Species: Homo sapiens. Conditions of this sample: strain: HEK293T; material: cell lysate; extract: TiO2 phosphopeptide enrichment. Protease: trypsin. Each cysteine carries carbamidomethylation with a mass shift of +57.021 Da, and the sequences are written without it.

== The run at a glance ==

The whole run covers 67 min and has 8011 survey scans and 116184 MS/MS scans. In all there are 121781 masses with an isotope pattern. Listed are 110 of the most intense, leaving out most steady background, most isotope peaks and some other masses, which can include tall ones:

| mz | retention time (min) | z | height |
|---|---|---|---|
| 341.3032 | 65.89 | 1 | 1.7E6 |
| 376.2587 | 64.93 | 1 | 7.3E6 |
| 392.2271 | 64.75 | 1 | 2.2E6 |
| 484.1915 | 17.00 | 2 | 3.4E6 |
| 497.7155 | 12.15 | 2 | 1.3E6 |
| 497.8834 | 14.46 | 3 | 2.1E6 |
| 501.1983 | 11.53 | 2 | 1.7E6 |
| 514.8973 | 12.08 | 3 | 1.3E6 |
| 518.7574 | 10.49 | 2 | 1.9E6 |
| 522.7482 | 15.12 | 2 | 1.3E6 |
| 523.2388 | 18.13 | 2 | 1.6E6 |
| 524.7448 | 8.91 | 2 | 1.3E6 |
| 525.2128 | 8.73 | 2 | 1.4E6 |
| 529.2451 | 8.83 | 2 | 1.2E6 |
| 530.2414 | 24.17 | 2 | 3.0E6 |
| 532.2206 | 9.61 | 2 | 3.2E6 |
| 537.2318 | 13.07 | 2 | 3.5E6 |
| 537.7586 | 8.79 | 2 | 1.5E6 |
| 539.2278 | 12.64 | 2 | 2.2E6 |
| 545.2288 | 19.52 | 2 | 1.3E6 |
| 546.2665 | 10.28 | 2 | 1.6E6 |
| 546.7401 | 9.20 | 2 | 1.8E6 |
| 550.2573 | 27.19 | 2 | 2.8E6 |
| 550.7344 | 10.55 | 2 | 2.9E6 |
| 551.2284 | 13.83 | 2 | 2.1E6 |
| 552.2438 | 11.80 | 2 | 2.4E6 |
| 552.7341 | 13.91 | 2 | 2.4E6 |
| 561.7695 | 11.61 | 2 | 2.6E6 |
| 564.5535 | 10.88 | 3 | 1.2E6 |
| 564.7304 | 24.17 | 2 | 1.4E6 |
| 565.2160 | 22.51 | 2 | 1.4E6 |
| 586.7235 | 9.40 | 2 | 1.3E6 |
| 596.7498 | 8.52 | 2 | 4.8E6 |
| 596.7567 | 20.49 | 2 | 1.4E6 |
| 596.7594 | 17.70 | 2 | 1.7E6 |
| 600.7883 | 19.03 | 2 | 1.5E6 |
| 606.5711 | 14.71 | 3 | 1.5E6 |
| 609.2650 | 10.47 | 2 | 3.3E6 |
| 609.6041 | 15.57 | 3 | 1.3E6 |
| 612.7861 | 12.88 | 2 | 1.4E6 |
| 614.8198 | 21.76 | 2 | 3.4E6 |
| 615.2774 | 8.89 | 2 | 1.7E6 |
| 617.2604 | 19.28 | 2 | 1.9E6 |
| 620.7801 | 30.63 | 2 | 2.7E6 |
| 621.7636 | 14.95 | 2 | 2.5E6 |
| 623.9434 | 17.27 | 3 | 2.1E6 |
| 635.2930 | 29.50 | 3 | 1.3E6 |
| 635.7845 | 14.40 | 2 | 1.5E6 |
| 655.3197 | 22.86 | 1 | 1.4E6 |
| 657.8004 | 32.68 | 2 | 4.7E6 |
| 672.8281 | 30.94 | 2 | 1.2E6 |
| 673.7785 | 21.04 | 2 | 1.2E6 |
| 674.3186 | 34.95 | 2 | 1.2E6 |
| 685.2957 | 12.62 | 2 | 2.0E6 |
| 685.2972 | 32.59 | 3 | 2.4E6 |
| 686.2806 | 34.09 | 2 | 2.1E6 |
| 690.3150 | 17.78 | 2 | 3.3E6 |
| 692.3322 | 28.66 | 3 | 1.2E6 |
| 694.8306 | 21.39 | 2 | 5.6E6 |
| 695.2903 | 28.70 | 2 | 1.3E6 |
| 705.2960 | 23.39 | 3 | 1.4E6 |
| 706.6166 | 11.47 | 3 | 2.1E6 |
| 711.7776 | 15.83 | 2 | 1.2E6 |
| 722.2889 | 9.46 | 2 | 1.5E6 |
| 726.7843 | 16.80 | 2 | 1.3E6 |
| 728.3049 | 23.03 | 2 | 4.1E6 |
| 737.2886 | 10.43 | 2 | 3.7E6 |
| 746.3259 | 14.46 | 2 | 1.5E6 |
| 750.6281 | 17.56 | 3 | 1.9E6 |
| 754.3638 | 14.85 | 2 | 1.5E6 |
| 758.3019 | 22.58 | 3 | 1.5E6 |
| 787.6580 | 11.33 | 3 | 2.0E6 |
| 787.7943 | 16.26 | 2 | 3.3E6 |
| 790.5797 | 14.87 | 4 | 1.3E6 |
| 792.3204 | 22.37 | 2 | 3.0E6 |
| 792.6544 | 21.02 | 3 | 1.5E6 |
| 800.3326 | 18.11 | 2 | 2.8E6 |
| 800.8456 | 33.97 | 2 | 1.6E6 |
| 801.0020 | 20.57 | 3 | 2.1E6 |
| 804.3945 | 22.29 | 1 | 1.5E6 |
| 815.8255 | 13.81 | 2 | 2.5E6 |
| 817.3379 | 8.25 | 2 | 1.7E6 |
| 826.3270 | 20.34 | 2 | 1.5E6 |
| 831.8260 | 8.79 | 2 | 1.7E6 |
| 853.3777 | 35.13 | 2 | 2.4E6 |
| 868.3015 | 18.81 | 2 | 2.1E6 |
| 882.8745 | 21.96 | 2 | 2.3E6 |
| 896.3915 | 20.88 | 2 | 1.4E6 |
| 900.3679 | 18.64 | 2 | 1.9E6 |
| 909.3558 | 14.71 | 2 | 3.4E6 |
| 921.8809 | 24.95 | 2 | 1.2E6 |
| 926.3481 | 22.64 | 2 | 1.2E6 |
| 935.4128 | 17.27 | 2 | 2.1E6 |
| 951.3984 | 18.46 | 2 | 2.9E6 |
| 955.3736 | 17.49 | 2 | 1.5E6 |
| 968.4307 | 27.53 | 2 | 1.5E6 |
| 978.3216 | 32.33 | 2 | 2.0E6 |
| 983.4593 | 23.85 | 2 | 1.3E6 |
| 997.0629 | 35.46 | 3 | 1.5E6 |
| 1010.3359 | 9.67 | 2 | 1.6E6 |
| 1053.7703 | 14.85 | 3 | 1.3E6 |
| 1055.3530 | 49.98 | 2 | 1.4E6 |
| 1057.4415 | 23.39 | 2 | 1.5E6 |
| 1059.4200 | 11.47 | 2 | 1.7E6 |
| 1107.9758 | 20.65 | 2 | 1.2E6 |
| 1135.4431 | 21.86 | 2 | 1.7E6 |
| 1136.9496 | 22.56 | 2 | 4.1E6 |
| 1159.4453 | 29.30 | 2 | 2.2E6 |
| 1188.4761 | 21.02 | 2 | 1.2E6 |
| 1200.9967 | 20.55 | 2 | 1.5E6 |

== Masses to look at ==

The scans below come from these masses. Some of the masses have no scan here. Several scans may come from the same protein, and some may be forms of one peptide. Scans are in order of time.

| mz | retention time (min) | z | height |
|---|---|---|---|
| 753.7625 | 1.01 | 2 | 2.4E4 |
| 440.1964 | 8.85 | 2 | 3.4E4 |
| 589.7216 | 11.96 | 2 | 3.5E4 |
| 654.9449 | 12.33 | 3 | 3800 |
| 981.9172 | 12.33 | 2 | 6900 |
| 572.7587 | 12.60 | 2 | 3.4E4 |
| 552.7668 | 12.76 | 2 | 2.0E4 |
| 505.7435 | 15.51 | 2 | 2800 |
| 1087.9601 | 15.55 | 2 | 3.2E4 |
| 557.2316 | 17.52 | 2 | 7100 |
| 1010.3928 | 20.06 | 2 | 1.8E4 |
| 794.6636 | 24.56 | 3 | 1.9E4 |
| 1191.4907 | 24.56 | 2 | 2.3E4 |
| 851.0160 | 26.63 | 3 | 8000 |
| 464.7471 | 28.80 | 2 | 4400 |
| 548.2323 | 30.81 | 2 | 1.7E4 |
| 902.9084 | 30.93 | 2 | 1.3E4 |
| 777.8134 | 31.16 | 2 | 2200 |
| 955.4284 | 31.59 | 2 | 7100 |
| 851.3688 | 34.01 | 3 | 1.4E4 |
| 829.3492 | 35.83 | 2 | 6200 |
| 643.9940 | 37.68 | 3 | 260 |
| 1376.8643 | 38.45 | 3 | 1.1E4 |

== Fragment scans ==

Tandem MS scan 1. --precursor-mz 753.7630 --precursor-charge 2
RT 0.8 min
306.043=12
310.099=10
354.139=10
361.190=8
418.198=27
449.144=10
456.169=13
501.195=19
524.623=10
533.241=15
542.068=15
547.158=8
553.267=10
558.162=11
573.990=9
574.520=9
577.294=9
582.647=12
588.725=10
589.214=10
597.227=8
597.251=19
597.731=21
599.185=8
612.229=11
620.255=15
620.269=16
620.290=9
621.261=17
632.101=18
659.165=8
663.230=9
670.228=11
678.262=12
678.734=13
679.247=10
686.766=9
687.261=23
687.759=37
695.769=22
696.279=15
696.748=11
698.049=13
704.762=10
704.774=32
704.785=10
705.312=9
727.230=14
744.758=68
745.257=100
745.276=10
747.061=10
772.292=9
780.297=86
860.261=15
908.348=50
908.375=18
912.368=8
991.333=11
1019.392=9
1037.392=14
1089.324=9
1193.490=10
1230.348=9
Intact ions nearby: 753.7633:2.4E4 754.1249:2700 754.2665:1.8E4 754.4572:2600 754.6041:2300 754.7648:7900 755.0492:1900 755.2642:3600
Rank 1: QSSS(+79.97)EQCSDGEGR
Estimated confidence: uncertain
Alternatives: QSS(+79.97)SEQCSDGEGR [outside chance]; QS(+79.97)SSEQCSDGEGR [outside chance]
Source protein: a variant or close relative of TBC1 domain family member 4 (TBC1D4, O60343)
Explained peaks (top candidate): 361.190 = y3, 418.198 = y4, 501.195 = b5-98, 533.241 = y5, 597.227 = y11-98^2, 620.269 = y6, 704.774 = parent-98^2, 727.230 = b6, 744.758 = parent-18^2, 745.257 = parent-17^2, 780.297 = y7, 908.348 = y8, 991.333 = b9-98, 1019.392 = y9-18, 1037.392 = y9, 1089.324 = b9

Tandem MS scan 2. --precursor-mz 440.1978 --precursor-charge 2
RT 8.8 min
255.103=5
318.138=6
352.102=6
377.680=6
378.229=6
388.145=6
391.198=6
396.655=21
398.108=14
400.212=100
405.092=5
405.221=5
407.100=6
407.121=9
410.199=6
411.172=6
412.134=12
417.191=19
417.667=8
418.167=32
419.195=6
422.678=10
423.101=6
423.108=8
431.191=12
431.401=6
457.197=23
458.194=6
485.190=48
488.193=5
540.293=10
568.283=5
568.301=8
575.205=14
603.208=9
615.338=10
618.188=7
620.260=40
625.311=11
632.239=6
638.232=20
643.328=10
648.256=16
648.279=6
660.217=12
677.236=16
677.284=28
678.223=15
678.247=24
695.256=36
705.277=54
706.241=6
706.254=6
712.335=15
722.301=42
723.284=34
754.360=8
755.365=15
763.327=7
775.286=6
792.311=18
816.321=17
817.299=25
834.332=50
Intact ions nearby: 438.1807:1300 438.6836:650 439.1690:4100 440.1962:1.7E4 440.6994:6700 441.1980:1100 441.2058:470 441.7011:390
Rank 1: no peptide assigned

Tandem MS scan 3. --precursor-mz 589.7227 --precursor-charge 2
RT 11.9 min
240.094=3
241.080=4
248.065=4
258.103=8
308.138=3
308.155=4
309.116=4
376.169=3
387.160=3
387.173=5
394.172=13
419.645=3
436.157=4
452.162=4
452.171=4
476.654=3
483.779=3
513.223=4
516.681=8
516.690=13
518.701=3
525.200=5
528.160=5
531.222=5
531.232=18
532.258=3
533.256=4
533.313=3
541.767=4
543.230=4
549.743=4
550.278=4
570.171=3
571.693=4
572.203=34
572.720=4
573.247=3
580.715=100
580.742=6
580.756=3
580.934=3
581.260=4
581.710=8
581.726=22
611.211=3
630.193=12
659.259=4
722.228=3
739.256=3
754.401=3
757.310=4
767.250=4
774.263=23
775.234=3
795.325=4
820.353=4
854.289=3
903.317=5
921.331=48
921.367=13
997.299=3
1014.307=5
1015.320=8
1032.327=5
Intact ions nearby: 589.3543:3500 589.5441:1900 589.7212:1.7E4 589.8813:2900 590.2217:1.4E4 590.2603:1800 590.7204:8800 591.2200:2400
Rank 1: EQFY(+79.97)HSCK
Estimated confidence: secure
Source protein: CDK5 regulatory subunit-associated protein 3 (CDK5RAP3, Q96JB5)
Explained peaks: 240.094 = b2-18, 241.080 = b2-17, 258.103 = b2, 376.169 = y3-18, 387.160 = b3-18, 394.172 = y3, 452.162 = y6-18^2, 513.223 = y4-18, 516.690 = y7-17^2, 525.200 = y7^2, 528.160 = int FY(+79.97)H, 531.232 = y4, 580.715 = parent-18^2, 630.193 = b4-18, 767.250 = b5-18, 774.263 = y5, 854.289 = b6-18, 903.317 = y6-18, 921.331 = y6, 1014.307 = b7-18, 1015.320 = b7-17, 1032.327 = b7

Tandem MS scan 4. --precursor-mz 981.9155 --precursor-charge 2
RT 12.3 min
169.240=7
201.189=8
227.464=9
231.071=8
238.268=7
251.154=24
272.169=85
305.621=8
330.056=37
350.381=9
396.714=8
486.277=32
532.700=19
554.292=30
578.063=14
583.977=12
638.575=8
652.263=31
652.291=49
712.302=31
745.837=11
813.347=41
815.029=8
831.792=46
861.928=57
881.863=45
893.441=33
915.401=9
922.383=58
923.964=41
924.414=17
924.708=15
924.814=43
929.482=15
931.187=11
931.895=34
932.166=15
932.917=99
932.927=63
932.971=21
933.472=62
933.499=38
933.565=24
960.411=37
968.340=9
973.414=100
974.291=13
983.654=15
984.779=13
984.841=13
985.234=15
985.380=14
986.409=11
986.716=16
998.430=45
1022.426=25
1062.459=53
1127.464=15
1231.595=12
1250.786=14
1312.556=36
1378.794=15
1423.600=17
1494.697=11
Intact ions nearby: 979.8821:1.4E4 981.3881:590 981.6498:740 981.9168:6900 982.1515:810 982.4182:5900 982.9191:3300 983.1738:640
Rank 1: T(+79.97)PASKSPSEGQTATTS(+79.97)PR
Estimated confidence: uncertain
Alternatives: TPASKS(+79.97)PSEGQTATTS(+79.97)PR [outside chance]; TPAS(+79.97)KSPSEGQTATTS(+79.97)PR [outside chance]
Source protein: Adenomatous polyposis coli protein (APC, P25054)
Explained peaks (top candidate): 272.169 = y2, 554.292 = b6-98, 652.263 = b6, 712.302 = y6, 813.347 = y7, 932.927 = parent-98^2, 973.414 = parent-17^2, 998.430 = y9, 1022.426 = b10, 1127.464 = y10, 1423.600 = b14

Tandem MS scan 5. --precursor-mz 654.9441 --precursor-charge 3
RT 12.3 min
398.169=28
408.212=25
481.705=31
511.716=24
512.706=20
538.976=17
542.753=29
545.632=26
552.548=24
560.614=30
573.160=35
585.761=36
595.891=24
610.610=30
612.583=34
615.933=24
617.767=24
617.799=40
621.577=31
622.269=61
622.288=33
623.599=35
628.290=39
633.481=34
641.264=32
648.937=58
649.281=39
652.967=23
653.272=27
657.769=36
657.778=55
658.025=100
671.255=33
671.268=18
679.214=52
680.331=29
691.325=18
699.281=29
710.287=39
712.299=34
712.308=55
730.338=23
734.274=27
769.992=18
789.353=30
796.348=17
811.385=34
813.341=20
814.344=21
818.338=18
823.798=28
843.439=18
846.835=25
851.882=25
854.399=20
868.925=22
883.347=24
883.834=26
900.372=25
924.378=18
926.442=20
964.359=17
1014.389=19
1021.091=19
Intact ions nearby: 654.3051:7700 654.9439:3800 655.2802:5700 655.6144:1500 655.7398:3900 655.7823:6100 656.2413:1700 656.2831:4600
Rank 1: T(+79.97)PASKSPSEGQTATTS(+79.97)PR
Estimated confidence: outside chance
Alternatives: TPASKS(+79.97)PSEGQTATTS(+79.97)PR [outside chance]; T(+79.97)PASKSPSEGQTAT(+79.97)TSPR [outside chance]; T(+79.97)PASKSPSEGQTATT(+79.97)SPR [outside chance]
Source protein: Adenomatous polyposis coli protein (APC, P25054), if the peptide is right
Explained peaks (top candidate): 398.169 = y7-18^2, 511.716 = b10^2, 622.288 = parent-98^3, 641.264 = y5, 648.937 = parent-18^3, 653.272 = b13-17^2, 712.299 = y6, 712.308 = b14^2, 813.341 = y7, 818.338 = b8-18, 843.439 = y8-98, 924.378 = y8-17

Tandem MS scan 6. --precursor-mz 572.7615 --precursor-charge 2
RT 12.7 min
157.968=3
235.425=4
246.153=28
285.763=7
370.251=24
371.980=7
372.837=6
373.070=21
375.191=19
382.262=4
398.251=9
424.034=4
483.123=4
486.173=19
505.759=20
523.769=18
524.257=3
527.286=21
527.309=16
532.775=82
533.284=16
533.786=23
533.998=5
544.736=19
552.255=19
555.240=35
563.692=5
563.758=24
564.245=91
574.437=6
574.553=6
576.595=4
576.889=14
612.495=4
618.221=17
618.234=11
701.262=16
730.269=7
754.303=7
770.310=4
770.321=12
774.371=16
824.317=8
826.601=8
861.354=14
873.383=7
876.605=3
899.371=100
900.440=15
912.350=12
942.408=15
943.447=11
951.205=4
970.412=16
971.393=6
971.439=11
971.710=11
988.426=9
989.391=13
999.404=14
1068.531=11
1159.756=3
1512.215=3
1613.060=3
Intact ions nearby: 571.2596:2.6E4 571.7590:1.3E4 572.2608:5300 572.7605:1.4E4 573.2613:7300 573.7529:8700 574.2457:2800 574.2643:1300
Rank 1: RQLEY(+79.97)EAR
Estimated confidence: secure
Source protein: Adenomatous polyposis coli protein (APC, P25054)
Explained peaks: 246.153 = y2, 370.251 = a3, 375.191 = y3, 398.251 = b3, 523.769 = parent-98^2, 527.286 = b4, 563.758 = parent-18^2, 564.245 = parent-17^2, 618.234 = y4, 770.321 = b5, 899.371 = b6, 942.408 = a7, 970.412 = b7, 971.393 = y7-17, 988.426 = y7

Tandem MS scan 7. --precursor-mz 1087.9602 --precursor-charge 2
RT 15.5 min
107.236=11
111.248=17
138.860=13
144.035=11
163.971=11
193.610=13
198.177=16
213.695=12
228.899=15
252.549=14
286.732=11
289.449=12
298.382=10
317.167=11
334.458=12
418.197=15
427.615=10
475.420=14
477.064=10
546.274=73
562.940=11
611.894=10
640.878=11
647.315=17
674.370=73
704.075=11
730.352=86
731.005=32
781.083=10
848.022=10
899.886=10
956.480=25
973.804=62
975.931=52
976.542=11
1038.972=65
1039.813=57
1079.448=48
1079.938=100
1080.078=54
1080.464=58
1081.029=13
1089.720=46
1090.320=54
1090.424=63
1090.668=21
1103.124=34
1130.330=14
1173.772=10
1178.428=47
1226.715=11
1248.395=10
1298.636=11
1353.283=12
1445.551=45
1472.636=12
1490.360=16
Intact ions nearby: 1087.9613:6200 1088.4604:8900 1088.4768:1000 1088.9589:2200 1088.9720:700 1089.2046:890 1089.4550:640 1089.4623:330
Rank 1: YSDEQLNSGRQS(+79.97)PSQNER
Estimated confidence: outside chance
Alternatives: YS(+79.97)DEQLNSGRQSPSQNER [outside chance]; YSDEQLNS(+79.97)GRQSPSQNER [outside chance]
Source protein: Adenomatous polyposis coli protein (APC, P25054), if the peptide is right
Explained peaks (top candidate): 418.197 = y3, 546.274 = y4, 730.352 = y6, 1038.972 = parent-98^2, 1079.448 = parent-17^2, 1445.551 = b12

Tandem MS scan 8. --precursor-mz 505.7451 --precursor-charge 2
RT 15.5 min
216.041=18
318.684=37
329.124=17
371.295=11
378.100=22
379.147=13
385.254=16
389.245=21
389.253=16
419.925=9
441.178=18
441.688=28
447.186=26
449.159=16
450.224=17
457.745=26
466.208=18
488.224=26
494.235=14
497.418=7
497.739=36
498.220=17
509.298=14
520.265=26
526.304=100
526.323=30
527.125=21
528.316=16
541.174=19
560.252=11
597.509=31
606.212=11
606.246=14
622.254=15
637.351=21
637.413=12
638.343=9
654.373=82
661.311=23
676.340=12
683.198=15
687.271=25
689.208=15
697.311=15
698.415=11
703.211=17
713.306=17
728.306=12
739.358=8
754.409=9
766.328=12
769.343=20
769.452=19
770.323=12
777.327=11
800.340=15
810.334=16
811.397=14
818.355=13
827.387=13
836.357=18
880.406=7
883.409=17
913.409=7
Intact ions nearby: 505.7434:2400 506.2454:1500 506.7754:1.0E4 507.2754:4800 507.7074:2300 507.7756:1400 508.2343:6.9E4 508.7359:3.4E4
Rank 1: Y(+79.97)IQHLTR
Estimated confidence: probable
Source protein: Eukaryotic translation initiation factor 2-alpha kinase 1 (EIF2AK1, Q9BQI3)
Explained peaks: 216.041 = a1, 318.684 = y5-18^2, 329.124 = a2, 389.253 = y3, 526.304 = y4, 637.351 = y5-17, 654.373 = y5, 818.355 = b6-18, 836.357 = b6

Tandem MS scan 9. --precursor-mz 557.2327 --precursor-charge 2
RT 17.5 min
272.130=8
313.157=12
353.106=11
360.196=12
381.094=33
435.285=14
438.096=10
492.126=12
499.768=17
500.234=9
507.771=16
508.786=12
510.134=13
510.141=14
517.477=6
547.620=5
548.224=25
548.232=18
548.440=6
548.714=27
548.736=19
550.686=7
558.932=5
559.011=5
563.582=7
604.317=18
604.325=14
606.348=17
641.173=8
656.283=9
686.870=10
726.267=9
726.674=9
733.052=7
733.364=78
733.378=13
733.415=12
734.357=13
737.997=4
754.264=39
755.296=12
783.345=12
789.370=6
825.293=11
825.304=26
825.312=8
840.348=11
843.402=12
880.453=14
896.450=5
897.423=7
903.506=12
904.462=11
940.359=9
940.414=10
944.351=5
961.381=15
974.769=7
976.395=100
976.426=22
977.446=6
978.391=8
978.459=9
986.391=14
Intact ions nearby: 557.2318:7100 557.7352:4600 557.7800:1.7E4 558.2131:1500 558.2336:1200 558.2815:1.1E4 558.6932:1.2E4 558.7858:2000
Rank 1: HY(+79.97)EMLANR
Estimated confidence: secure
Source protein: Protein transport protein Sec23B (SEC23B, Q15437)
Explained peaks: 272.130 = y2-17, 353.106 = a2, 360.196 = y3, 381.094 = b2, 492.126 = b3-18, 510.141 = b3, 548.224 = parent-18^2, 548.714 = parent-17^2, 604.325 = y5, 641.173 = b4, 726.267 = a5, 733.364 = y6, 754.264 = b5, 825.304 = b6, 976.395 = y7

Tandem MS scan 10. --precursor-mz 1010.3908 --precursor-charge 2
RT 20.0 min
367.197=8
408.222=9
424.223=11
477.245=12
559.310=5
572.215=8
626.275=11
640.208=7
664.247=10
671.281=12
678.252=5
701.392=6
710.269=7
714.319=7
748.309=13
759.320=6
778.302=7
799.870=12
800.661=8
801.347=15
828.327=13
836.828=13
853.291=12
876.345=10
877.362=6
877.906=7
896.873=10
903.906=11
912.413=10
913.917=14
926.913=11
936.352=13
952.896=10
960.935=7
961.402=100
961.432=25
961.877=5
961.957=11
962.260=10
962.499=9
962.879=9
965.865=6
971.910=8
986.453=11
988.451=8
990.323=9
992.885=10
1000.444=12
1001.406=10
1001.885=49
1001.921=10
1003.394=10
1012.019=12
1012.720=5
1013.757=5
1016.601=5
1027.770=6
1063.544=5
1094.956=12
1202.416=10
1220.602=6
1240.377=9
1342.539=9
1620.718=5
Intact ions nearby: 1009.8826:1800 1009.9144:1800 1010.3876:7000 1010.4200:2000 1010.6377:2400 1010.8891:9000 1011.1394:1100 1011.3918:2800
Rank 1: RS(+79.97)SNDS(+79.97)LNSVSSSDGYGK
Estimated confidence: uncertain
Alternatives: RSS(+79.97)NDS(+79.97)LNSVSSSDGYGK [uncertain]
Source protein: Adenomatous polyposis coli protein (APC, P25054), if the peptide is right
Explained peaks (top candidate): 367.197 = y3, 424.223 = y4, 626.275 = y6, 640.208 = b5, 748.309 = y14^2, 778.302 = b15-98^2, 936.352 = b8-98, 961.402 = parent-98^2, 986.453 = y10, 1001.885 = parent-17^2, 1202.416 = b10-18

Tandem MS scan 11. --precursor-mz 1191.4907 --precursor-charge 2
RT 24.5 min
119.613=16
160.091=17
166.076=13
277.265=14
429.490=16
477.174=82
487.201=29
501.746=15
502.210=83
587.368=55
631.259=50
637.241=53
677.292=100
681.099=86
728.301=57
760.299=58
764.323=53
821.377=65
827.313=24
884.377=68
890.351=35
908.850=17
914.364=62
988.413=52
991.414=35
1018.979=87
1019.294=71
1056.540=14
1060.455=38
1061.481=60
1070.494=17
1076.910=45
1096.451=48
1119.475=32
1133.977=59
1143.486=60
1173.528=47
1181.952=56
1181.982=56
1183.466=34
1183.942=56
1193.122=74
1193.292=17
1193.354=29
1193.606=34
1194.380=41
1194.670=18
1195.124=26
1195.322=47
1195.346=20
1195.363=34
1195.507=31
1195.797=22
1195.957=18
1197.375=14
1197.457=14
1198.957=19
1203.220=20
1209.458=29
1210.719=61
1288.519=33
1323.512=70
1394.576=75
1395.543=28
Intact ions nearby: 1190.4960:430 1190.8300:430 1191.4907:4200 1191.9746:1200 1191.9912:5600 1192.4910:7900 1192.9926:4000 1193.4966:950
Rank 1: DKEEEEEVAGGDCIGSTVY(+79.97)SK
Estimated confidence: secure
Source protein: Protein SAAL1 (SAAL1, Q96ER3)
Explained peaks: 477.174 = y3, 487.201 = int EEEV, 502.210 = b4, 631.259 = b5, 677.292 = y5, 760.299 = b6, 764.323 = y6, 988.413 = b8, 1133.977 = y20^2, 1288.519 = b12, 1394.576 = y13

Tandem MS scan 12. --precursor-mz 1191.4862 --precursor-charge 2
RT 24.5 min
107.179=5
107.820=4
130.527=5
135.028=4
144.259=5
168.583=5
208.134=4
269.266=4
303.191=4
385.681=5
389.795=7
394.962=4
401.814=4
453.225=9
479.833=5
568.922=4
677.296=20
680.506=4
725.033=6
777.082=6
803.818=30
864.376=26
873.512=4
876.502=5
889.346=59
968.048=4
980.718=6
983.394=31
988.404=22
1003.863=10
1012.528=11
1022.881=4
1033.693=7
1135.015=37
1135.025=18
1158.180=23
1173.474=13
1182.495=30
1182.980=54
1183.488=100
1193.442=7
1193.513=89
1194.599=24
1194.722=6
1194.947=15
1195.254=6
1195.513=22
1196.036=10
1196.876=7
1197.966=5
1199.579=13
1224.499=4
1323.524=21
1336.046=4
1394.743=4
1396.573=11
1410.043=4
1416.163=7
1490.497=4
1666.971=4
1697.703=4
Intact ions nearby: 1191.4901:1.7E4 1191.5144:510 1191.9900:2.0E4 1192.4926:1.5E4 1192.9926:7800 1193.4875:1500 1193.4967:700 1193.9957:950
Rank 1: DKEEEEEVAGGDCIGSTVY(+79.97)SK
Estimated confidence: uncertain
Alternatives: DKEEEEEVAGGDCIGSTVYS(+79.97)K [outside chance]; DKEEEEEVAGGDCIGS(+79.97)TVYSK [outside chance]; DKEEEEEVAGGDCIGST(+79.97)VYSK [outside chance]
Source protein: Protein SAAL1 (SAAL1, Q96ER3)
Explained peaks (top candidate): 677.296 = y5, 889.346 = b7, 988.404 = b8, 1173.474 = b11, 1182.495 = parent-18^2, 1182.980 = parent-17^2, 1183.488 = parent-17^2 isotope, 1323.524 = y12

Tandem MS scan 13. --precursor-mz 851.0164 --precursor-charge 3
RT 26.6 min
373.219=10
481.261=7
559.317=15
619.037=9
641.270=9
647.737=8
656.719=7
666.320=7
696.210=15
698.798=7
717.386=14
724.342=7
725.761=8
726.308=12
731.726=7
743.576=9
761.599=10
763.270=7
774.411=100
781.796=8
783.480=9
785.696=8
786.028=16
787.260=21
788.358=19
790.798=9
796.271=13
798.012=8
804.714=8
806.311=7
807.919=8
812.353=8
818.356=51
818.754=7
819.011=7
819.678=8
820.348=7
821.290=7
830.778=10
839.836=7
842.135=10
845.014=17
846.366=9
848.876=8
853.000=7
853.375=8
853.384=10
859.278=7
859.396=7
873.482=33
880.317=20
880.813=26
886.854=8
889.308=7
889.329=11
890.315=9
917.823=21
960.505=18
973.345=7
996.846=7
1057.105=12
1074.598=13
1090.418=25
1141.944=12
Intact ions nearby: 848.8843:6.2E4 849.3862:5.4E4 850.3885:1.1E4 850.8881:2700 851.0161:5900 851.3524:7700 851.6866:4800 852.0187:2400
Rank 1: KRTS(+79.97)S(+79.97)TCS(+79.97)NESLSVGGTSVTPR
Estimated confidence: outside chance
Alternatives: KRT(+79.97)S(+79.97)STCS(+79.97)NESLSVGGTSVTPR [outside chance]; KRTS(+79.97)ST(+79.97)CS(+79.97)NESLSVGGTSVTPR [outside chance]; KRT(+79.97)SS(+79.97)TCS(+79.97)NESLSVGGTSVTPR [outside chance]
Source protein: TBC1 domain family member 4 (TBC1D4, O60343), if the peptide is right
Explained peaks (top candidate): 373.219 = y3, 559.317 = y5, 696.210 = b10^2, 717.386 = y7, 774.411 = y8, 787.260 = b12-18^2, 790.798 = b13-98^2, 796.271 = b12^2, 818.356 = parent-98^3, 821.290 = b6, 830.778 = b13-18^2, 845.014 = parent-18^3, 873.482 = y9, 880.317 = b14-18^2, 880.813 = b14-17^2, 889.308 = b14^2, 917.823 = b15^2, 960.505 = y10, 996.846 = b17^2

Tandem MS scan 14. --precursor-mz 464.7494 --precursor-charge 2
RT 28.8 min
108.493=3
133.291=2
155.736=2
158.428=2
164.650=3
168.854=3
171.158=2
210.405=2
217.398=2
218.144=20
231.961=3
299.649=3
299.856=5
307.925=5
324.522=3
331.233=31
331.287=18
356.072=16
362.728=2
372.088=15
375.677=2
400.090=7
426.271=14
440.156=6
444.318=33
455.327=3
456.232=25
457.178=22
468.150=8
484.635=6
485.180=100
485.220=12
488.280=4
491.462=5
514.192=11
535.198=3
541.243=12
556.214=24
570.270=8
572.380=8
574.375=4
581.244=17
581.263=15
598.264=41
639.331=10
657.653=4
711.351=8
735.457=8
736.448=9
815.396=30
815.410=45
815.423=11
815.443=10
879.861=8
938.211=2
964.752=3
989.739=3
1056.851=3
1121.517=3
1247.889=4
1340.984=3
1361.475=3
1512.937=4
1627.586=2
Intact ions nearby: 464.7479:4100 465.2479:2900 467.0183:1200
Rank 1: IY(+79.97)QLLAK
Estimated confidence: secure
Source protein: Condensin complex subunit 1 (NCAPD2, Q15021)
Explained peaks: 331.233 = y3, 426.271 = int QLLA, 444.318 = y4, 456.232 = parent-17^2, 457.178 = a3, 468.150 = b3-17, 485.180 = b3, 570.270 = a4, 572.380 = y5, 581.244 = b4-17, 598.264 = b4, 711.351 = b5, 815.410 = y6

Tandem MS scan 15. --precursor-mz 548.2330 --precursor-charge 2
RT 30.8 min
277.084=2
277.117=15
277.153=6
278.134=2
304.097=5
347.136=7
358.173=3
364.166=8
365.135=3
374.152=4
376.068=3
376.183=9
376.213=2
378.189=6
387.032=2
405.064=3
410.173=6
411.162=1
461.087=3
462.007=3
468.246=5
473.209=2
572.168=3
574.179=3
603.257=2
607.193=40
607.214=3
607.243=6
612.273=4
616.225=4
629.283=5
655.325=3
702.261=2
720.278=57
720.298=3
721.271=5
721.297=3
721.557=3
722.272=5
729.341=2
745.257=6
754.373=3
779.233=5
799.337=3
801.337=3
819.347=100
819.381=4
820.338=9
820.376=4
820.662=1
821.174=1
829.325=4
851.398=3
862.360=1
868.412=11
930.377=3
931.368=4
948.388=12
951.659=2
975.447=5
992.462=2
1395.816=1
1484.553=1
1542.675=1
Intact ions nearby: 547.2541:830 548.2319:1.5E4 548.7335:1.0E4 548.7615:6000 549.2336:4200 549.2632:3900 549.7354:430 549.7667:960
Rank 1: FEVLY(+79.97)CGK
Estimated confidence: secure
Source protein: TBC1 domain family member 4 (TBC1D4, O60343)
Explained peaks: 277.117 = b2, 304.097 = y4^2, 347.136 = y3-17, 358.173 = b3-18, 364.166 = y3, 376.183 = b3, 410.173 = y6^2, 461.087 = int Y(+79.97)CG, 607.193 = y4, 720.278 = y5, 819.347 = y6, 930.377 = y7-18, 931.368 = y7-17, 948.388 = y7

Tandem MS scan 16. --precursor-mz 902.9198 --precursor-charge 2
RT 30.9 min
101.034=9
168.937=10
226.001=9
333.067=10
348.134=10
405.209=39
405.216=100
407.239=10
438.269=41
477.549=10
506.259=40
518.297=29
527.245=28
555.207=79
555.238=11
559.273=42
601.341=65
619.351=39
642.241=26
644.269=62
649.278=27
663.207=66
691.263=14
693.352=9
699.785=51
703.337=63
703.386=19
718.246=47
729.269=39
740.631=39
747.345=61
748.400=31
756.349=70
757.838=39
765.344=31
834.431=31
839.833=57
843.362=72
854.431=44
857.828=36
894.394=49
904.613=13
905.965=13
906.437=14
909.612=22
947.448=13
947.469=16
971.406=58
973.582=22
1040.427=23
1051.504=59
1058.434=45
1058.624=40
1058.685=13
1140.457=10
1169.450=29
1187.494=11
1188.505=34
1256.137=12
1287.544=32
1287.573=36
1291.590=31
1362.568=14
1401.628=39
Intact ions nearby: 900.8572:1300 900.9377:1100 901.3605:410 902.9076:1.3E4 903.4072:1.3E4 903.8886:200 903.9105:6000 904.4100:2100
Rank 1: YLQLTQSELSSY(+79.97)HR
Estimated confidence: secure
Source protein: Tetratricopeptide repeat protein 9C (TTC9C, Q8N5M4)
Explained peaks: 405.216 = b3, 518.297 = b4, 555.207 = y3, 601.341 = b5-18, 619.351 = b5, 642.241 = y4, 644.269 = y10^2, 729.269 = y5, 834.431 = b7, 894.394 = parent-17^2, 971.406 = y7, 1040.427 = y8-18, 1058.434 = y8, 1169.450 = y9-17, 1287.544 = y10

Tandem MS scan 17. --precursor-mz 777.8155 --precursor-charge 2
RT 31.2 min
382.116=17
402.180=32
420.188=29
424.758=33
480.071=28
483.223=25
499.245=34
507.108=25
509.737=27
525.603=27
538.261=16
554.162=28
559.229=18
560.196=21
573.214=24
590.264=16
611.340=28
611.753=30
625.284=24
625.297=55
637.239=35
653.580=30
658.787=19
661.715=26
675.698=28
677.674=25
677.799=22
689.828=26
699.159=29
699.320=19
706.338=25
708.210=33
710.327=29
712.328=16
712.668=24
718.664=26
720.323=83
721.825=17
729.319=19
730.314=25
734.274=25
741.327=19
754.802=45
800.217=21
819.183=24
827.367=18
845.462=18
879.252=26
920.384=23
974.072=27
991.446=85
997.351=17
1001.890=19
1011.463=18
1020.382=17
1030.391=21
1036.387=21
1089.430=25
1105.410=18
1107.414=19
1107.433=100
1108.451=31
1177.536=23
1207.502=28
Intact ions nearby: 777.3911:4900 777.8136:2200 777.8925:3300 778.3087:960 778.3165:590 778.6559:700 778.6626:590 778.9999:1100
Rank 1: CTSVS(+79.97)SLDSFESR
Estimated confidence: uncertain
Alternatives: CTSVSS(+79.97)LDSFESR [outside chance]
Source protein: Adenomatous polyposis coli protein (APC, P25054)
Explained peaks (top candidate): 538.261 = y4, 625.297 = y5, 1089.430 = y9-18, 1107.433 = y9

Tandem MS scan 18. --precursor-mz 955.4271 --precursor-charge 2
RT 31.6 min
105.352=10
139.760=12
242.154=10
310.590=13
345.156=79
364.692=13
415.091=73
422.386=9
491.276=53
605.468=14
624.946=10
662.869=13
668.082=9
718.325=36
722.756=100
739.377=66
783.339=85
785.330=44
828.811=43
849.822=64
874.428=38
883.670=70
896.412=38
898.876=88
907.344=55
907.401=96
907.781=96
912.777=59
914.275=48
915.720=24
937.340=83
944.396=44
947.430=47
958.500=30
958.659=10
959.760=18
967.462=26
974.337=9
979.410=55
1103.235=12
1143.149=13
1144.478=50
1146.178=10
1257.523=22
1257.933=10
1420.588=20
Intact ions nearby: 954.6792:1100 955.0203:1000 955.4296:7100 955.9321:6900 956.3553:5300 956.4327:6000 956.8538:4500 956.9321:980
Rank 1: INVYYNEATGGNY(+79.97)VPR
Estimated confidence: probable
Source protein: Tubulin beta-4A chain (TUBB4A, P04350)
Explained peaks: 785.330 = y6, 896.412 = b7, 898.876 = y15^2, 967.462 = b8, 1257.523 = y11, 1420.588 = y12

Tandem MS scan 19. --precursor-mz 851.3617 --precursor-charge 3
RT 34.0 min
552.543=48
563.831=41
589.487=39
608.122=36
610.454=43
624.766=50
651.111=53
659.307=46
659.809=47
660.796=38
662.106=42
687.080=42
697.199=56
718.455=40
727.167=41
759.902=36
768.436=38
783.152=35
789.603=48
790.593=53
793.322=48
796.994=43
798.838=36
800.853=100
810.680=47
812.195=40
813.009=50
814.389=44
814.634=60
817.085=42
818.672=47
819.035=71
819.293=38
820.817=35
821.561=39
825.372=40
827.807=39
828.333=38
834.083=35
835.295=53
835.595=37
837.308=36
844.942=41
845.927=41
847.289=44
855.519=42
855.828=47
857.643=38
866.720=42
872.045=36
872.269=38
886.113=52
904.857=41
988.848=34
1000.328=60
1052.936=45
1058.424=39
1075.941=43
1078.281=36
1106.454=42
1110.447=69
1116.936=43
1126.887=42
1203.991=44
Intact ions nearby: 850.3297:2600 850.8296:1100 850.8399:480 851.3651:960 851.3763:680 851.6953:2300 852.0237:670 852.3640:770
Rank 1: DIQRPDSEHGLS(+79.97)PDSENFDWK
Estimated confidence: outside chance
Alternatives: DIQRPDS(+79.97)EHGLSPDSENFDWK [outside chance]; DIQRPDSEHGLSPDS(+79.97)ENFDWK [outside chance]
Source protein: Adenomatous polyposis coli protein (APC, P25054), if the peptide is right
Explained peaks (top candidate): 659.307 = b12-98^2, 659.809 = b12-98^2 isotope, 1052.936 = b18^2, 1110.447 = b19^2

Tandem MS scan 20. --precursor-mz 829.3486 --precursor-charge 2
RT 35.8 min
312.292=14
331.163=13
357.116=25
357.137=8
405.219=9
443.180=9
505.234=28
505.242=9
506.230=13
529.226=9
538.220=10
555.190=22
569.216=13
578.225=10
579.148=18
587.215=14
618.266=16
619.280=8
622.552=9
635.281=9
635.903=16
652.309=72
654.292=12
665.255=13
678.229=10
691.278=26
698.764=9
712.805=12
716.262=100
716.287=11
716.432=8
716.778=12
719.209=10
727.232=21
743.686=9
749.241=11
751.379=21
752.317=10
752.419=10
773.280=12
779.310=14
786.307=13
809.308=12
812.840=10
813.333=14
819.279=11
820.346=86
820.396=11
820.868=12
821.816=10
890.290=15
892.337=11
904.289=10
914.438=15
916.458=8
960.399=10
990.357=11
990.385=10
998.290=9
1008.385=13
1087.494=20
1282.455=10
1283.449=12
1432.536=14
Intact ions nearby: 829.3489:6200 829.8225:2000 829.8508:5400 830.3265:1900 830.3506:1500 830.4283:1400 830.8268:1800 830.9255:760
Rank 1: QSLY(+79.97)GDYVFDTNR
Estimated confidence: favoured
Alternatives: QS(+79.97)LYGDYVFDTNR [outside chance]
Source protein: Adenomatous polyposis coli protein (APC, P25054)
Explained peaks (top candidate): 505.234 = y4, 506.230 = y8-18^2, 555.190 = b4-17, 579.148 = int Y(+79.97)GDY, 635.281 = y5-17, 652.309 = y5, 665.255 = y10^2, 712.805 = y11-18^2, 727.232 = b6-17, 751.379 = y6, 820.346 = parent-18^2, 890.290 = b7-17, 914.438 = y7

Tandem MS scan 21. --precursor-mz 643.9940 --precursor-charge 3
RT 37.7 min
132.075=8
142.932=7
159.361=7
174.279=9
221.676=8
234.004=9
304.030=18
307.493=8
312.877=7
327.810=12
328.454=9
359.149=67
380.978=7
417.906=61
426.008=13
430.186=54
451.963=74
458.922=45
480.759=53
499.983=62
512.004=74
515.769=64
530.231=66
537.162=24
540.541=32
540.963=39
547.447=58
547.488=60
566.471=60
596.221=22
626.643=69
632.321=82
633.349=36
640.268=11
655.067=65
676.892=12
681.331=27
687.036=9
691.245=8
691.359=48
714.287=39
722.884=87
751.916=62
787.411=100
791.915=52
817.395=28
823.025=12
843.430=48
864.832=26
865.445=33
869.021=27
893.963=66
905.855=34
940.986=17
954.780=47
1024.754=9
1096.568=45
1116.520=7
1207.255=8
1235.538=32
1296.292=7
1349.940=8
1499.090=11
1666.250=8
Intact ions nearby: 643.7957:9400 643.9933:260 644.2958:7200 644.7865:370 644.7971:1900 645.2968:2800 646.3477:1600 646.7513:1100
Rank 1: (+42.01)-TTNAGPLHPYWPQHLR
Estimated confidence: outside chance
Source protein: 3-beta-hydroxysteroid-Delta(8),Delta(7)-isomerase (EBP, Q15125), if the peptide is right
Explained peaks: 359.149 = b3, 430.186 = b4, 633.349 = y5-17, 817.395 = b8-17, 843.430 = y14^2, 893.963 = y15^2, 1096.568 = y8

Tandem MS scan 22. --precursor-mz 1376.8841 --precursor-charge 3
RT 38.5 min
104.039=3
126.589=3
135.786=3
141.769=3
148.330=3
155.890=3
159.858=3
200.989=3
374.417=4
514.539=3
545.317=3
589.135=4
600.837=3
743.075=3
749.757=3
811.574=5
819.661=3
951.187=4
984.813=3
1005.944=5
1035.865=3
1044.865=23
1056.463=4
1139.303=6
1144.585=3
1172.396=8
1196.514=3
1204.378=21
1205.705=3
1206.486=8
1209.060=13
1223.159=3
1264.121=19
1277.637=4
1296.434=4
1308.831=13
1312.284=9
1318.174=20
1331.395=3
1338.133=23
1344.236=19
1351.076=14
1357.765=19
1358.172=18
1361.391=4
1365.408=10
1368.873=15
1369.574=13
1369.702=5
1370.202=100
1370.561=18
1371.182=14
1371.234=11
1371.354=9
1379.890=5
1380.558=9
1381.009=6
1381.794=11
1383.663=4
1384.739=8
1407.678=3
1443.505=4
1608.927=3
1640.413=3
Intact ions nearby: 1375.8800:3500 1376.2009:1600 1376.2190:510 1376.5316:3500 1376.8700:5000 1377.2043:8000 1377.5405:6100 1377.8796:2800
Rank 1: unassigned

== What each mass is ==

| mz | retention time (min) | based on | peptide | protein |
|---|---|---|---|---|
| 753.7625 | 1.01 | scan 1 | QSSS(+79.97)EQCSDGEGR (site uncertain) | a variant or close relative of TBC1D4 |
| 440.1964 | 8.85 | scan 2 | unknown | - |
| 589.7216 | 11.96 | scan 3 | EQFY(+79.97)HSCK | CDK5RAP3 |
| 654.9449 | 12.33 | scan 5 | T(+79.97)PASKSPSEGQTATTS(+79.97)PR (only a guess) | APC, if the peptide is right |
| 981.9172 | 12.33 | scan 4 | T(+79.97)PASKSPSEGQTATTS(+79.97)PR (site uncertain) | APC |
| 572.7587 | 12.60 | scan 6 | RQLEY(+79.97)EAR | APC |
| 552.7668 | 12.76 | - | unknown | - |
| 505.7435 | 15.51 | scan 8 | Y(+79.97)IQHLTR | EIF2AK1 |
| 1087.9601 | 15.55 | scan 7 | YSDEQLNSGRQS(+79.97)PSQNER (only a guess) | APC, if the peptide is right |
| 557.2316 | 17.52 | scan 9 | HY(+79.97)EMLANR | SEC23B |
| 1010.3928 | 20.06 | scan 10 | RS(+79.97)SNDS(+79.97)LNSVSSSDGYGK (only a guess) | APC, if the peptide is right |
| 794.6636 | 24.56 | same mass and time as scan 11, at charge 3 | DKEEEEEVAGGDCIGSTVY(+79.97)SK | SAAL1 |
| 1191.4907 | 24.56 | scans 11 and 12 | DKEEEEEVAGGDCIGSTVY(+79.97)SK | SAAL1 |
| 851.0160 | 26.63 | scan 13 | KRTS(+79.97)S(+79.97)TCS(+79.97)NESLSVGGTSVTPR (only a guess) | TBC1D4, if the peptide is right |
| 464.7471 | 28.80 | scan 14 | IY(+79.97)QLLAK | NCAPD2 |
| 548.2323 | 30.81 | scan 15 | FEVLY(+79.97)CGK | TBC1D4 |
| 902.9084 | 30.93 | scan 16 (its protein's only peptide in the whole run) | YLQLTQSELSSY(+79.97)HR | TTC9C (rests on one peptide) |
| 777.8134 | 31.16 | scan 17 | CTSVS(+79.97)SLDSFESR (site uncertain) | APC |
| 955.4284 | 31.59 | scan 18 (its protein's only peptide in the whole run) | INVYYNEATGGNY(+79.97)VPR | TUBB4A (rests on one peptide) |
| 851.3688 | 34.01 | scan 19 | DIQRPDSEHGLS(+79.97)PDSENFDWK (only a guess) | APC, if the peptide is right |
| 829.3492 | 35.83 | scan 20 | QSLY(+79.97)GDYVFDTNR (site uncertain) | APC |
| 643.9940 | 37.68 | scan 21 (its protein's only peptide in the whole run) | (+42.01)-TTNAGPLHPYWPQHLR (only a guess) | EBP, if the peptide is right (rests on one peptide) |
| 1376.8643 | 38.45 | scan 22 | unknown | - |

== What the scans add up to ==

- Scans 1 and 15: 2 peptides of TBC1 domain family member 4 (TBC1D4, O60343) or of its close relatives. Scan 13 may belong here too.
- Scans 4, 6, 17 and 20: 4 peptides of Adenomatous polyposis coli protein (APC, P25054). These scans cover residues 187-194, 793-805, 1387-1399 and 2255-2272 of its 2843 residues. Scans 5, 7, 10 and 19 may belong here too.